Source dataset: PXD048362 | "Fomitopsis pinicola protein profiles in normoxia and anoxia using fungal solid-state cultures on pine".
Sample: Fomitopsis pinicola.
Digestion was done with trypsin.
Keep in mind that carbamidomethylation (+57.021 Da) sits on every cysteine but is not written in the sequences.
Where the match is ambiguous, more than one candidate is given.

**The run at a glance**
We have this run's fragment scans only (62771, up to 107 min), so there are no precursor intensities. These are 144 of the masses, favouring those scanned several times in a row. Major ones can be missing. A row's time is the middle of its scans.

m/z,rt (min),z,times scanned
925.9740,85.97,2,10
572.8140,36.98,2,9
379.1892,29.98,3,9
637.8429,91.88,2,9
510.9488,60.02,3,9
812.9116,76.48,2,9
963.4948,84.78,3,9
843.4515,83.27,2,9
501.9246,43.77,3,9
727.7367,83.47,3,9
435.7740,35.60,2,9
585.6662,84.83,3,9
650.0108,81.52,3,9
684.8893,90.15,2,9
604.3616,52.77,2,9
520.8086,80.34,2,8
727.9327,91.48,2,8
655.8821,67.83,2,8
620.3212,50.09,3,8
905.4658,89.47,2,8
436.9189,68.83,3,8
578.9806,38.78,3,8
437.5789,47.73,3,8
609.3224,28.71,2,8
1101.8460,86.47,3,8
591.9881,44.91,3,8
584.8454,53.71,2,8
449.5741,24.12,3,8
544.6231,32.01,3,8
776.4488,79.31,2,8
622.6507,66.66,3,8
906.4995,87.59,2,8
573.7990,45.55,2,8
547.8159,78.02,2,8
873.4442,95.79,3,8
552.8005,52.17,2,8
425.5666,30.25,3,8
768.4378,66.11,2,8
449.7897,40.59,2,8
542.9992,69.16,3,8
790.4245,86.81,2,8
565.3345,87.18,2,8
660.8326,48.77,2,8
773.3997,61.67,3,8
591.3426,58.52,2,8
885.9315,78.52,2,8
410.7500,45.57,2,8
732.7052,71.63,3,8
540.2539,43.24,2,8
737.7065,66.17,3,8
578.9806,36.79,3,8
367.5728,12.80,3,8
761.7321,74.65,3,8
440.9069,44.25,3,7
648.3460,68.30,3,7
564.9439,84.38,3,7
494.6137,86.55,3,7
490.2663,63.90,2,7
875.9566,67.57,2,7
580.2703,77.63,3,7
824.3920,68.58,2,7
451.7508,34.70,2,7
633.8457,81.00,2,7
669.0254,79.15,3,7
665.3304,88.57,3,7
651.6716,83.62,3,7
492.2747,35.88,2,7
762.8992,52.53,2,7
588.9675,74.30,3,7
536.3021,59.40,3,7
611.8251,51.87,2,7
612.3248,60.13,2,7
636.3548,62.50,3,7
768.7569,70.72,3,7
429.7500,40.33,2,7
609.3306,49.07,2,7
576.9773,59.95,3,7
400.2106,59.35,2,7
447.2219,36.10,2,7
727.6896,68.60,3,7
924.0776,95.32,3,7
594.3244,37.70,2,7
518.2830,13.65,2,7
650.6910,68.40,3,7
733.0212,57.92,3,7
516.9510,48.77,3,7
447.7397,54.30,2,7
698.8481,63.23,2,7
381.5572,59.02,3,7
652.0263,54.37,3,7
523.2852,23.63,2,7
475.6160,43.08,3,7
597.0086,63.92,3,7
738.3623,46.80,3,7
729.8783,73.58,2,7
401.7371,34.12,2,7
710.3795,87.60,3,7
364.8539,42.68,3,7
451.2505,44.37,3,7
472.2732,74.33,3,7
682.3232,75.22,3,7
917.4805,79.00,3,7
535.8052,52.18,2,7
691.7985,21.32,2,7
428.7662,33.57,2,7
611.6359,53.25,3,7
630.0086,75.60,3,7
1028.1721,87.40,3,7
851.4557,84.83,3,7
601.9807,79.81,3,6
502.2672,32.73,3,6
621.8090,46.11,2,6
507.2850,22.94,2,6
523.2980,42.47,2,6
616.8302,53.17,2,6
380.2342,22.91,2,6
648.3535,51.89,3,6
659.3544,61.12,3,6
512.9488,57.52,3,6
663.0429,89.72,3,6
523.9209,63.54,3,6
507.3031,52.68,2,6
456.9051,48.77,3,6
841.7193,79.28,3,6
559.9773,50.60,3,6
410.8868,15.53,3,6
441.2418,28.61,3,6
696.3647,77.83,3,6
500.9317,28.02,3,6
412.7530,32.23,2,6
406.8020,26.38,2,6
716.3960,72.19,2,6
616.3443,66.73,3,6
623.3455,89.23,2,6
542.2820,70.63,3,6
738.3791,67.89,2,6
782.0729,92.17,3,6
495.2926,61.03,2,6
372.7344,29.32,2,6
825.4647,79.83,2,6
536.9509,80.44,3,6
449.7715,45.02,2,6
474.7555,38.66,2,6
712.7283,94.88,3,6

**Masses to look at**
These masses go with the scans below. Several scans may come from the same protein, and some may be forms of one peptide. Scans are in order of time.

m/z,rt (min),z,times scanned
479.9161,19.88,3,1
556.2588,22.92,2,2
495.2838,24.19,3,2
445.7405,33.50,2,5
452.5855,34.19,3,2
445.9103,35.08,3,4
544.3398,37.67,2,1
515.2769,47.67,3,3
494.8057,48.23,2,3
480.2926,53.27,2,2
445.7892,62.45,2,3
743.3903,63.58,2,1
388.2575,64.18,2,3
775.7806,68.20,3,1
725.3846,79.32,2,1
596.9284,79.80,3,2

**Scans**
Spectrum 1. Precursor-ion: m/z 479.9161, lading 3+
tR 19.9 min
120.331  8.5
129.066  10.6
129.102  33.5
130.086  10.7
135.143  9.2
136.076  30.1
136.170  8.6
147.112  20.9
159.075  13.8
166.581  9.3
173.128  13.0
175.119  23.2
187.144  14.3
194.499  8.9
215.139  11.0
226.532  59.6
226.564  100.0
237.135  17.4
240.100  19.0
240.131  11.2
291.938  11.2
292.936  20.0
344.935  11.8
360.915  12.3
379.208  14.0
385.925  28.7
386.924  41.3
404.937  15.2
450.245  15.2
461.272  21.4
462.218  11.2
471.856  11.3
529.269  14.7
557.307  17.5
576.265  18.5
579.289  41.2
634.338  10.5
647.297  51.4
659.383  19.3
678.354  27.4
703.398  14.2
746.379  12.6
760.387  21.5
Assigned peaks:
mz,ion
147.112,y1 +K
462.218,y4 +GEE
576.265,y5 +N
647.297,y6 +A
760.387,y7 +I
237.135,b2 +VH
379.208,b4 +AA
450.245,b5 +A
579.289,b6 +E
678.354,b7 +V
129.102,y1-18
130.086,y1-17
Possible sequences:
  VHAAAEVIANGEEK, 0.99
Protein: Cobalamin-independent methionine synthase MetE C-terminal/archaeal domain-containing protein (FOMPIDRAFT_1024052, S8FE31, Fomitopsis schrenkii)

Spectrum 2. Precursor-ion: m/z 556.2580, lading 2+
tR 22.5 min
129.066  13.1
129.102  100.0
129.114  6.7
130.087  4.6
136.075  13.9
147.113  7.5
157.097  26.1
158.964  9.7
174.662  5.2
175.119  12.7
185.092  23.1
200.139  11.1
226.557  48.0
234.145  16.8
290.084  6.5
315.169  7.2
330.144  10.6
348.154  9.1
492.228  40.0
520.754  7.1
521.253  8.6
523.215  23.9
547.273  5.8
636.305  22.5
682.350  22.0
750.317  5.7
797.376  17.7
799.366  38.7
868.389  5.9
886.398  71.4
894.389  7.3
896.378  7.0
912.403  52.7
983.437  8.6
Assigned peaks:
mz,ion
147.113,y1 +K
234.145,y2 +S
523.215,y4 +CE
636.305,y5 +I
799.366,y6 +Y
886.398,y7 +S
492.228,y8^2 +P
129.066,b2 +GA
129.102,y1-18
130.087,y1-17
868.389,y7-18
330.144,internal PSY-18
348.154,internal PSY
750.317,internal PSYICE
136.075,immonium Y
Possible sequences:
  GAPSYICESK, 0.99
Protein: Cobalamin-independent methionine synthase MetE C-terminal/archaeal domain-containing protein (FOMPIDRAFT_1024052, S8FE31, Fomitopsis schrenkii)

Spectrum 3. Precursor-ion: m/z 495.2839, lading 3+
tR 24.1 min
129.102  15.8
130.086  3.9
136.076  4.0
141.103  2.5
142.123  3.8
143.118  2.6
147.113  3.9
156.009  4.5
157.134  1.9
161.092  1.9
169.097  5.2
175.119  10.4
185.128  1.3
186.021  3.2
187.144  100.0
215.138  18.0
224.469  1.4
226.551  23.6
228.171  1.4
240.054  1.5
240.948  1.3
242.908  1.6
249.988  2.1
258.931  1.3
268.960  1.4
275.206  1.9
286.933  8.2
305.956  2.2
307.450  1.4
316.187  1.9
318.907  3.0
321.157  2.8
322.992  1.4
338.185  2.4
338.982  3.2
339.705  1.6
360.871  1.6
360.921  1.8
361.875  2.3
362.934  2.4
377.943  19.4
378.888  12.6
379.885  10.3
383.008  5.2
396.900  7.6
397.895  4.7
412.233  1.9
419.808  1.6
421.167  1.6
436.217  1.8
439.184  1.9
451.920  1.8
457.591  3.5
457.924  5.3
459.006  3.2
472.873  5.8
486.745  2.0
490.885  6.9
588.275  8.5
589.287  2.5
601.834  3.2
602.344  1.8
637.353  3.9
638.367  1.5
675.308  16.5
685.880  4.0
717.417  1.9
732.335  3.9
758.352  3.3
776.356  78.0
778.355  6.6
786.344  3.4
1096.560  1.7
Assigned peaks:
mz,ion
147.113,y1 +K
275.206,y2 +K
717.417,y6
601.834,y10^2
637.353,y11^2 +A
685.880,y12^2 +P
457.591,y12^3
129.102,y1-18
130.086,y1-17
457.924,y12^3+i
Possible sequences:
  LPALEDKDEVVKK, 0.90
Protein: Cobalamin-independent methionine synthase MetE C-terminal/archaeal domain-containing protein (FOMPIDRAFT_1024052, S8FE31, Fomitopsis schrenkii)

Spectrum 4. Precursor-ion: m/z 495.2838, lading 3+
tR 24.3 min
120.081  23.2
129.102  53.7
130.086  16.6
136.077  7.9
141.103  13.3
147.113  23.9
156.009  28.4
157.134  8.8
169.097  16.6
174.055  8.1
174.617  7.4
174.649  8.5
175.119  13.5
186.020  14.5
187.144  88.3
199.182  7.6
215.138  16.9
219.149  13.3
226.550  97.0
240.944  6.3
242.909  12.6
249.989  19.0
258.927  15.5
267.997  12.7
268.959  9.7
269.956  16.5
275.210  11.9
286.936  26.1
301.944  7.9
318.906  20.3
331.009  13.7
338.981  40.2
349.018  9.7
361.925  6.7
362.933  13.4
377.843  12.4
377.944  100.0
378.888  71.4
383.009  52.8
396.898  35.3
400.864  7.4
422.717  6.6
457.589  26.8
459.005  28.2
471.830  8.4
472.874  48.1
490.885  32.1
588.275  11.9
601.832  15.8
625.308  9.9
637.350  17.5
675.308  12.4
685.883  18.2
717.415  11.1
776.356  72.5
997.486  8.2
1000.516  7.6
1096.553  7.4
The same precursor as scan 3 and at about the same time. Recurring here: that scan's y1, y2, y6, y10^2, y11^2, y12^2 and y12^3.
Assigned peaks:
mz,ion
147.113,y1 +K
275.210,y2 +K
717.415,y6
601.832,y10^2
637.350,y11^2 +A
685.883,y12^2 +P
457.589,y12^3
129.102,y1-18
130.086,y1-17
Possible sequences:
  LPALEDKDEVVKK, 0.90
Protein: Cobalamin-independent methionine synthase MetE C-terminal/archaeal domain-containing protein (FOMPIDRAFT_1024052, S8FE31, Fomitopsis schrenkii)

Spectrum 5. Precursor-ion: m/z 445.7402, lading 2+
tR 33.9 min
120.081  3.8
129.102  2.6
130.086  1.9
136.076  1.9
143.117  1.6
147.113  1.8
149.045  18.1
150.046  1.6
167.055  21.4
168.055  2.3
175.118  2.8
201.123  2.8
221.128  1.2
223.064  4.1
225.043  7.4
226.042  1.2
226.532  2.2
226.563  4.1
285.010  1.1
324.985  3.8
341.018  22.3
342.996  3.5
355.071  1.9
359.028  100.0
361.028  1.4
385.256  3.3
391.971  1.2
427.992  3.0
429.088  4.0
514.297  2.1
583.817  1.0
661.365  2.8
Assigned peaks:
mz,ion
175.118,y1 +R
385.256,y3 +PL
514.297,y4 +E
661.365,y5 +F
120.081,immonium F
Possible sequences:
  AGTFEPLR, 0.90
Protein: Cobalamin-independent methionine synthase MetE C-terminal/archaeal domain-containing protein (FOMPIDRAFT_1024052, S8FE31, Fomitopsis schrenkii)

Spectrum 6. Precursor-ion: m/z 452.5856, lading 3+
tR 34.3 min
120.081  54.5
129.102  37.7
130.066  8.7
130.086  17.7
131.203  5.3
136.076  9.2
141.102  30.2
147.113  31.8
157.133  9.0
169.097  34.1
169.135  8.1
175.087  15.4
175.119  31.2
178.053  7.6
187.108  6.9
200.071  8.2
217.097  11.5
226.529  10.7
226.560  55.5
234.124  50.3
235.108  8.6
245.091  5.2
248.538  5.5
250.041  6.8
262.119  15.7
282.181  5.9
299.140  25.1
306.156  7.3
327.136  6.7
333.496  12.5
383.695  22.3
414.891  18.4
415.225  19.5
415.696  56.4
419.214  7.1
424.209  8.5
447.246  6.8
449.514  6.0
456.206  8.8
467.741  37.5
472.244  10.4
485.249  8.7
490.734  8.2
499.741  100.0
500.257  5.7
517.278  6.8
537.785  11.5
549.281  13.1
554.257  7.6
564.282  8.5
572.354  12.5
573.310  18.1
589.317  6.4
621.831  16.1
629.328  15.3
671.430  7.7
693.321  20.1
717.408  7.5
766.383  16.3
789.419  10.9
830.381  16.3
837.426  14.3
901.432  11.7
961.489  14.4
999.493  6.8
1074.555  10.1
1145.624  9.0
Against scan 4, this peptide measures about 128.09 Da lighter. Shared peaks include that scan's y1. Moved by the same mass, divided by the ion's charge: that scan's y6 to 589.317 (y5 here), y10^2 to 537.785 (y9^2 here), y11^2 to 573.310 (y10^2 here), y12^2 to 621.831 (y11^2 here), y12^3 to 414.891 (y11^3 here).
Assigned peaks:
mz,ion
147.113,y1 +K
589.317,y5
717.408,y6 +K
961.489,y8 +ED
1074.555,y9 +L
537.785,y9^2
1145.624,y10 +A
573.310,y10^2
621.831,y11^2 +P
414.891,y11^3
282.181,b3 +LPA
129.102,y1-18
130.086,y1-17
472.244,y8-18^2
415.225,y11^3+i
Possible sequences:
  LPALEDKDEVVK, 0.90
Protein: Cobalamin-independent methionine synthase MetE C-terminal/archaeal domain-containing protein (FOMPIDRAFT_1024052, S8FE31, Fomitopsis schrenkii)

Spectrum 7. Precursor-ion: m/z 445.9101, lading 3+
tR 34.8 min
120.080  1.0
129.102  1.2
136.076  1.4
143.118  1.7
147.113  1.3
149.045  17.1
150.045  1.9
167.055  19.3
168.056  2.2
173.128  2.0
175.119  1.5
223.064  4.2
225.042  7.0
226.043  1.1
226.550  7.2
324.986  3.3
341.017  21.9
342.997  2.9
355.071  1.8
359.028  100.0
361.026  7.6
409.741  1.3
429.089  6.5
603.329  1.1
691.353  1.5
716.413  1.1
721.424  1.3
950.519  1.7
Assigned peaks:
mz,ion
175.119,y1 +R
603.329,y5
716.413,y6 +L
950.519,y8 +PH
143.118,a2
120.080,immonium F
Possible sequences:
  VASQPHLSPPFR, 0.90
Protein: Cobalamin-independent methionine synthase MetE C-terminal/archaeal domain-containing protein (FOMPIDRAFT_1024052, S8FE31, Fomitopsis schrenkii)

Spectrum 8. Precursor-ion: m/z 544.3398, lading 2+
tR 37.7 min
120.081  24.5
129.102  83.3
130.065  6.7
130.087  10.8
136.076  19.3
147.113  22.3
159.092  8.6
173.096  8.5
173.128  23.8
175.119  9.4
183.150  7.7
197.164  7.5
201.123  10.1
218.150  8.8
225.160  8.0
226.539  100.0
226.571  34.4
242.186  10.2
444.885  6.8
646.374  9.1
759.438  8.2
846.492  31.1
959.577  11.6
Assigned peaks:
mz,ion
147.113,y1 +K
218.150,y2 +A
646.374,y6
846.492,y8 +SL
959.577,y9 +L
242.186,b2 +KL
129.102,y1-18
130.087,y1-17
201.123,y2-17
225.160,b2-17
Possible sequences:
  KLSLVTDIAK, 0.99
Protein: Cobalamin-independent methionine synthase MetE C-terminal/archaeal domain-containing protein (FOMPIDRAFT_1024052, S8FE31, Fomitopsis schrenkii)

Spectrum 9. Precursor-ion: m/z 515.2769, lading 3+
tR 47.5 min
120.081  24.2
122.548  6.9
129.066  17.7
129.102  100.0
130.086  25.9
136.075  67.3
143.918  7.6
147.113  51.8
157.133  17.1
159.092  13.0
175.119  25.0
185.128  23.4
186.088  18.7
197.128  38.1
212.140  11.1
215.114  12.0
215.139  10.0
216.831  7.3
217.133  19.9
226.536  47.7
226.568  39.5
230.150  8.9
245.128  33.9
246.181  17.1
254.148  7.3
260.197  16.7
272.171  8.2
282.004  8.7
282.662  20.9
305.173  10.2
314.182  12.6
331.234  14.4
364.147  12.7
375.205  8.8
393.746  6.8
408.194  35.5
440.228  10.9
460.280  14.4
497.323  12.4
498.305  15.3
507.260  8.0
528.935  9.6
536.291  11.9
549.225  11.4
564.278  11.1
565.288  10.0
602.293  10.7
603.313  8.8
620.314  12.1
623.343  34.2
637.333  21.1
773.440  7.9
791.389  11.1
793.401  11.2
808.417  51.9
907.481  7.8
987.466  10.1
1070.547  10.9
Assigned peaks:
mz,ion
147.113,y1 +K
260.197,y2 +L
331.234,y3 +A
460.280,y4 +E
623.343,y5 +Y
808.417,y7 +GQ
907.481,y8 +V
1070.547,y9 +Y
230.150,b2 +TK
637.333,b5 +PFY
129.102,y1-18
130.086,y1-17
791.389,y7-17
212.140,b2-18
620.314,b5-17
364.147,internal YEA
408.194,internal PFY
507.260,internal PFYV
564.278,internal PFYVG
120.081,immonium F
136.075,immonium Y
Possible sequences:
  TKPFYVGQYEALK, 0.99
Protein: Cobalamin-independent methionine synthase MetE C-terminal/archaeal domain-containing protein (FOMPIDRAFT_1024052, S8FE31, Fomitopsis schrenkii)

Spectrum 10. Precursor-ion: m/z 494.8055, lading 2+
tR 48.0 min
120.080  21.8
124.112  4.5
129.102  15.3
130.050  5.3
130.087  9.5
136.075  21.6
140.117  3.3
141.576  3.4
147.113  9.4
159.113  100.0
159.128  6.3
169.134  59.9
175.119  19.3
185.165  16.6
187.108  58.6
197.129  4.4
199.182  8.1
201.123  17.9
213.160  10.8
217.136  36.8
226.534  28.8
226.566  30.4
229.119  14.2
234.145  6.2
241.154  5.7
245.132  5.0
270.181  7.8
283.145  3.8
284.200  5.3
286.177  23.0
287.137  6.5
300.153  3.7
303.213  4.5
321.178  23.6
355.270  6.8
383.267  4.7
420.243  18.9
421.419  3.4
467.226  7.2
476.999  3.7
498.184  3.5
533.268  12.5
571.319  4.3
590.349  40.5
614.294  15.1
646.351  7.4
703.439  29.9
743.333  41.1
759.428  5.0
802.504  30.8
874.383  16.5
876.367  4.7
Assigned peaks:
mz,ion
147.113,y1 +K
234.145,y2 +S
321.178,y3 +S
420.243,y4 +V
590.349,y6 +GI
703.439,y7 +L
802.504,y8 +V
187.108,b2 +SV
286.177,b3 +V
129.102,y1-18
130.087,y1-17
159.113,a2
185.165,internal VL-28
213.160,internal VL
270.181,internal VLG
383.267,internal VLGI
Possible sequences:
  SVVLGIVSSK, 0.99
Protein: Cobalamin-independent methionine synthase MetE C-terminal/archaeal domain-containing protein (FOMPIDRAFT_1024052, S8FE31, Fomitopsis schrenkii)

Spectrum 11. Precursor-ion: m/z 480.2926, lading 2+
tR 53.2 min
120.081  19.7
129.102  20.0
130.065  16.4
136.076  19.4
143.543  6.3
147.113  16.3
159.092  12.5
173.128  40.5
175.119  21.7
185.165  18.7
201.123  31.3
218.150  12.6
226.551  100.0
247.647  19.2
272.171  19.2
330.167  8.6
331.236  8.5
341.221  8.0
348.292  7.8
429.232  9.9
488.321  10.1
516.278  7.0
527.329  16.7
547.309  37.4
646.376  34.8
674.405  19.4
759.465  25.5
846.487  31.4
Relative to scan 8, this peptide measures about 128.09 Da lighter. Recurring here: that scan's y1, y2, y6 and y8.
Assigned peaks:
mz,ion
147.113,y1 +K
218.150,y2 +A
331.236,y3 +I
547.309,y5 +TD
646.376,y6 +V
759.465,y7 +L
846.487,y8 +S
201.123,b2 +LS
129.102,y1-18
429.232,y4-17
173.128,a2
330.167,internal TDI
Possible sequences:
  LSLVTDIAK, 0.99
Protein: Cobalamin-independent methionine synthase MetE C-terminal/archaeal domain-containing protein (FOMPIDRAFT_1024052, S8FE31, Fomitopsis schrenkii)

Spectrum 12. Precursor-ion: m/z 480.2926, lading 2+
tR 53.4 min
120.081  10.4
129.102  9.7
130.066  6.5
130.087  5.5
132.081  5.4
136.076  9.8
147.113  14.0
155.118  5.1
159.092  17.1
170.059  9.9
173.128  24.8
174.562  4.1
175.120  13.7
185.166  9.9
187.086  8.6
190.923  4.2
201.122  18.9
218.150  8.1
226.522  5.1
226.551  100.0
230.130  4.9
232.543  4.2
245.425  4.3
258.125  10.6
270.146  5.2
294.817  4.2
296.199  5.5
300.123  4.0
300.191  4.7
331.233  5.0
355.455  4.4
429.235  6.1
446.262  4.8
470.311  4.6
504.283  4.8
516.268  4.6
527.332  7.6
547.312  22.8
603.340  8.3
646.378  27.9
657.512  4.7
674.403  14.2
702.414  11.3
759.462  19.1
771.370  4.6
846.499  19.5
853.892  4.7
The same precursor as scan 11 and at about the same time. Recurring here: scan 11's b2, y1, y2, y3, y5, y6, y7 and y8.
Assigned peaks:
mz,ion
147.113,y1 +K
218.150,y2 +A
331.233,y3 +I
446.262,y4 +D
547.312,y5 +T
646.378,y6 +V
759.462,y7 +L
846.499,y8 +S
201.122,b2 +LS
129.102,y1-18
130.087,y1-17
429.235,y4-17
296.199,b3-18
173.128,a2
300.191,internal SLV
Possible sequences:
  LSLVTDIAK, 0.99
Protein: Cobalamin-independent methionine synthase MetE C-terminal/archaeal domain-containing protein (FOMPIDRAFT_1024052, S8FE31, Fomitopsis schrenkii)

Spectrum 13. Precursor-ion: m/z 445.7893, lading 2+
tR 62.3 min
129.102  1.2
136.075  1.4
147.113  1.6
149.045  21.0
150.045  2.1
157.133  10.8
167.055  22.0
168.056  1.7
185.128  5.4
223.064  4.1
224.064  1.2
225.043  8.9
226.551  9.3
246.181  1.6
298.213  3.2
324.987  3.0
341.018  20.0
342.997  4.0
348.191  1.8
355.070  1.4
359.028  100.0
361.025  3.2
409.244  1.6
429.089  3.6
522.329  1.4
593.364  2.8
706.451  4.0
Assigned peaks:
mz,ion
147.113,y1 +K
246.181,y2 +V
409.244,y3 +Y
522.329,y4 +L
593.364,y5 +A
706.451,y6 +L
185.128,b2 +AL
298.213,b3 +L
129.102,y1-18
157.133,a2
136.075,immonium Y
Possible sequences:
  ALLALYVK, 0.90
Protein: Cobalamin-independent methionine synthase MetE C-terminal/archaeal domain-containing protein (FOMPIDRAFT_1024052, S8FE31, Fomitopsis schrenkii)

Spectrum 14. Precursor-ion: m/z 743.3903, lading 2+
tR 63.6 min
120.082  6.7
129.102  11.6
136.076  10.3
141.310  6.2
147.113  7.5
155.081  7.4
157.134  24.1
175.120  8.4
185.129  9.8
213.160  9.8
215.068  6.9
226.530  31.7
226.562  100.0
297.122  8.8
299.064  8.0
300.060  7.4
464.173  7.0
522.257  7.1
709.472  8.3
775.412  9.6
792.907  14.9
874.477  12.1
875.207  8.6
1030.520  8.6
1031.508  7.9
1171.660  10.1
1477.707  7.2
Assigned peaks:
mz,ion
147.113,y1 +K
775.412,y7
874.477,y8 +V
1171.660,y11 +PSI
129.102,y1-18
297.122,b3-18
Possible sequences:
  QADPSIVIALCGNK, 0.90
Protein: GTP-binding protein RAB5 (FOMPIDRAFT_1022425, S8FQB8, Fomitopsis schrenkii)

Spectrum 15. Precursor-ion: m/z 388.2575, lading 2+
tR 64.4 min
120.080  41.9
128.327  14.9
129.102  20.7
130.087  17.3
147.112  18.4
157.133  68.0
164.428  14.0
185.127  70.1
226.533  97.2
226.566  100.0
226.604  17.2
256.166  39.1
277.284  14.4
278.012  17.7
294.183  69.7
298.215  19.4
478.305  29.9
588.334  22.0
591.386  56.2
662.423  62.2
Assigned peaks:
mz,ion
147.112,y1 +K
294.183,y2 +F
478.305,y4 +AL
591.386,y5 +I
662.423,y6 +A
185.127,b2 +IA
298.215,b3 +I
129.102,y1-18
130.087,y1-17
157.133,a2
256.166,internal AIA
120.080,immonium F
Possible sequences:
  IAIALFK, 0.85
  another sequence or form, 0.15
Protein: Cobalamin-independent methionine synthase MetE C-terminal/archaeal domain-containing protein (FOMPIDRAFT_1024052, S8FE31, Fomitopsis schrenkii)

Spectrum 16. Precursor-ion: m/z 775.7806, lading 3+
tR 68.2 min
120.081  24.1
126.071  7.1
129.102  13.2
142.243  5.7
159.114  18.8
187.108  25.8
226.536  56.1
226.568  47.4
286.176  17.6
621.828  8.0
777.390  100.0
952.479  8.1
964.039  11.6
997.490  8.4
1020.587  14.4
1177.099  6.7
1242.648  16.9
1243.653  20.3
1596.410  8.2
Assigned peaks:
mz,ion
1242.648,y11
621.828,y11^2
964.039,y18^2
1020.587,y19^2 +L
187.108,b2 +SV
286.176,b3 +V
129.102,y1-18
159.114,a2
1243.653,y11+i
Possible sequences:
  SVVLGIVSSKLPALEDKDEVVK, 0.60
  another sequence or form, 0.40
Protein: Cobalamin-independent methionine synthase MetE C-terminal/archaeal domain-containing protein (FOMPIDRAFT_1024052, S8FE31, Fomitopsis schrenkii), if the peptide is right

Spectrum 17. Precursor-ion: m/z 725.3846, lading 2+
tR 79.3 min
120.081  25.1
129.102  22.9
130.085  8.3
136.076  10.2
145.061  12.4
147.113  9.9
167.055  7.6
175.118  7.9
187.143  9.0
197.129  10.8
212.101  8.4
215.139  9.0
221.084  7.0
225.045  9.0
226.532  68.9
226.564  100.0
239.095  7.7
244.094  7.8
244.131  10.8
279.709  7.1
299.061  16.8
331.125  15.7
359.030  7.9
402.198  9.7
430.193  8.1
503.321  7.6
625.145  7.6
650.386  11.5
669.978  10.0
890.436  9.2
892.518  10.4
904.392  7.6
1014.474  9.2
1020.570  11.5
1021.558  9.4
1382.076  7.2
Assigned peaks:
mz,ion
147.113,y1 +K
503.321,y5
650.386,y6 +F
892.518,y8 +EI
1020.570,y9 +Q
145.061,b2 +SG
331.125,b4 +EG
430.193,b5 +V
129.102,y1-18
130.085,y1-17
402.198,a5
244.094,internal GEG
120.081,immonium F
Possible sequences:
  SGEGVQEIFTAIAK, 0.99
Protein: GTP-binding protein RAB5 (FOMPIDRAFT_1022425, S8FQB8, Fomitopsis schrenkii)

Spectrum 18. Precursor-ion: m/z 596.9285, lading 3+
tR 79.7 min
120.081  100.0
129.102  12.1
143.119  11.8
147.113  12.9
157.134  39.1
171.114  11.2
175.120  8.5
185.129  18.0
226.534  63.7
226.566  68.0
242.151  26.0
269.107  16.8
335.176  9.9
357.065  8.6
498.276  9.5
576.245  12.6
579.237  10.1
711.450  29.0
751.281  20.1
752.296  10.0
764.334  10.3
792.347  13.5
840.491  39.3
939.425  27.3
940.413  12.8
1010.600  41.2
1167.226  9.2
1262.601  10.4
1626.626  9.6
Assigned peaks:
mz,ion
147.113,y1 +K
335.176,y3 +GM
792.347,y7
939.425,y8 +F
269.107,b2 +HM
579.237,b4 +FY
751.281,b6 +DG
129.102,y1-18
120.081,immonium F
Possible sequences:
  HMFYDGVFDNLDGMK, 0.99
Protein: Cobalamin-independent methionine synthase MetE C-terminal/archaeal domain-containing protein (FOMPIDRAFT_1024052, S8FE31, Fomitopsis schrenkii)
Probably co-isolated: ALGLELPVNLR (2+), giving y1 175.120, b2 185.129, b3 242.151, y6 711.450, y7 840.491, y9 1010.600

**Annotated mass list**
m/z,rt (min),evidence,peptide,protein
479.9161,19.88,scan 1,VHAAAEVIANGEEK,Cobalamin-independent methionine synthase MetE C-terminal/archaeal domain-containing protein (S8FE31)
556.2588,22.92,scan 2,GAPSYICESK,Cobalamin-independent methionine synthase MetE C-terminal/archaeal domain-containing protein (S8FE31)
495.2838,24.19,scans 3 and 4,LPALEDKDEVVKK,Cobalamin-independent methionine synthase MetE C-terminal/archaeal domain-containing protein (S8FE31)
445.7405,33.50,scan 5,AGTFEPLR,Cobalamin-independent methionine synthase MetE C-terminal/archaeal domain-containing protein (S8FE31)
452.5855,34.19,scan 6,LPALEDKDEVVK,Cobalamin-independent methionine synthase MetE C-terminal/archaeal domain-containing protein (S8FE31)
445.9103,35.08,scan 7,VASQPHLSPPFR,Cobalamin-independent methionine synthase MetE C-terminal/archaeal domain-containing protein (S8FE31)
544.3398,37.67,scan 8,KLSLVTDIAK,Cobalamin-independent methionine synthase MetE C-terminal/archaeal domain-containing protein (S8FE31)
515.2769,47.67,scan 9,TKPFYVGQYEALK,Cobalamin-independent methionine synthase MetE C-terminal/archaeal domain-containing protein (S8FE31)
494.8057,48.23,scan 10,SVVLGIVSSK,Cobalamin-independent methionine synthase MetE C-terminal/archaeal domain-containing protein (S8FE31)
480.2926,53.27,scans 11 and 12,LSLVTDIAK,Cobalamin-independent methionine synthase MetE C-terminal/archaeal domain-containing protein (S8FE31)
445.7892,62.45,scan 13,ALLALYVK,Cobalamin-independent methionine synthase MetE C-terminal/archaeal domain-containing protein (S8FE31)
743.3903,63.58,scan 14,QADPSIVIALCGNK,GTP-binding protein RAB5 (S8FQB8)
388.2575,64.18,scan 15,IAIALFK,Cobalamin-independent methionine synthase MetE C-terminal/archaeal domain-containing protein (S8FE31)
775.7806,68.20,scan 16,SVVLGIVSSKLPALEDKDEVVK (uncertain),"Cobalamin-independent methionine synthase MetE C-terminal/archaeal domain-containing protein (S8FE31), if the peptide is right"
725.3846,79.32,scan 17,SGEGVQEIFTAIAK,GTP-binding protein RAB5 (S8FQB8)
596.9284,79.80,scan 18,HMFYDGVFDNLDGMK,Cobalamin-independent methionine synthase MetE C-terminal/archaeal domain-containing protein (S8FE31)

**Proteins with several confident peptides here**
- Scans 1, 2, 3, 4, 5, 6, 7, 8, 9, 10, 11, 12, 13, 15 and 18: 13 peptides of Cobalamin-independent methionine synthase MetE C-terminal/archaeal domain-containing protein (FOMPIDRAFT_1024052, S8FE31, Fomitopsis schrenkii). These scans cover residues 2-13, 74-88, 115-124, 128-140, 232-239, 277-283, 299-306, 313-349 and 384-393 of its 399 residues. Scan 16 may belong here too.
- Scans 14 and 17: 2 peptides of GTP-binding protein RAB5 (FOMPIDRAFT_1022425, S8FQB8, Fomitopsis schrenkii). These scans cover residues 108-121 and 153-166 of its 208 residues.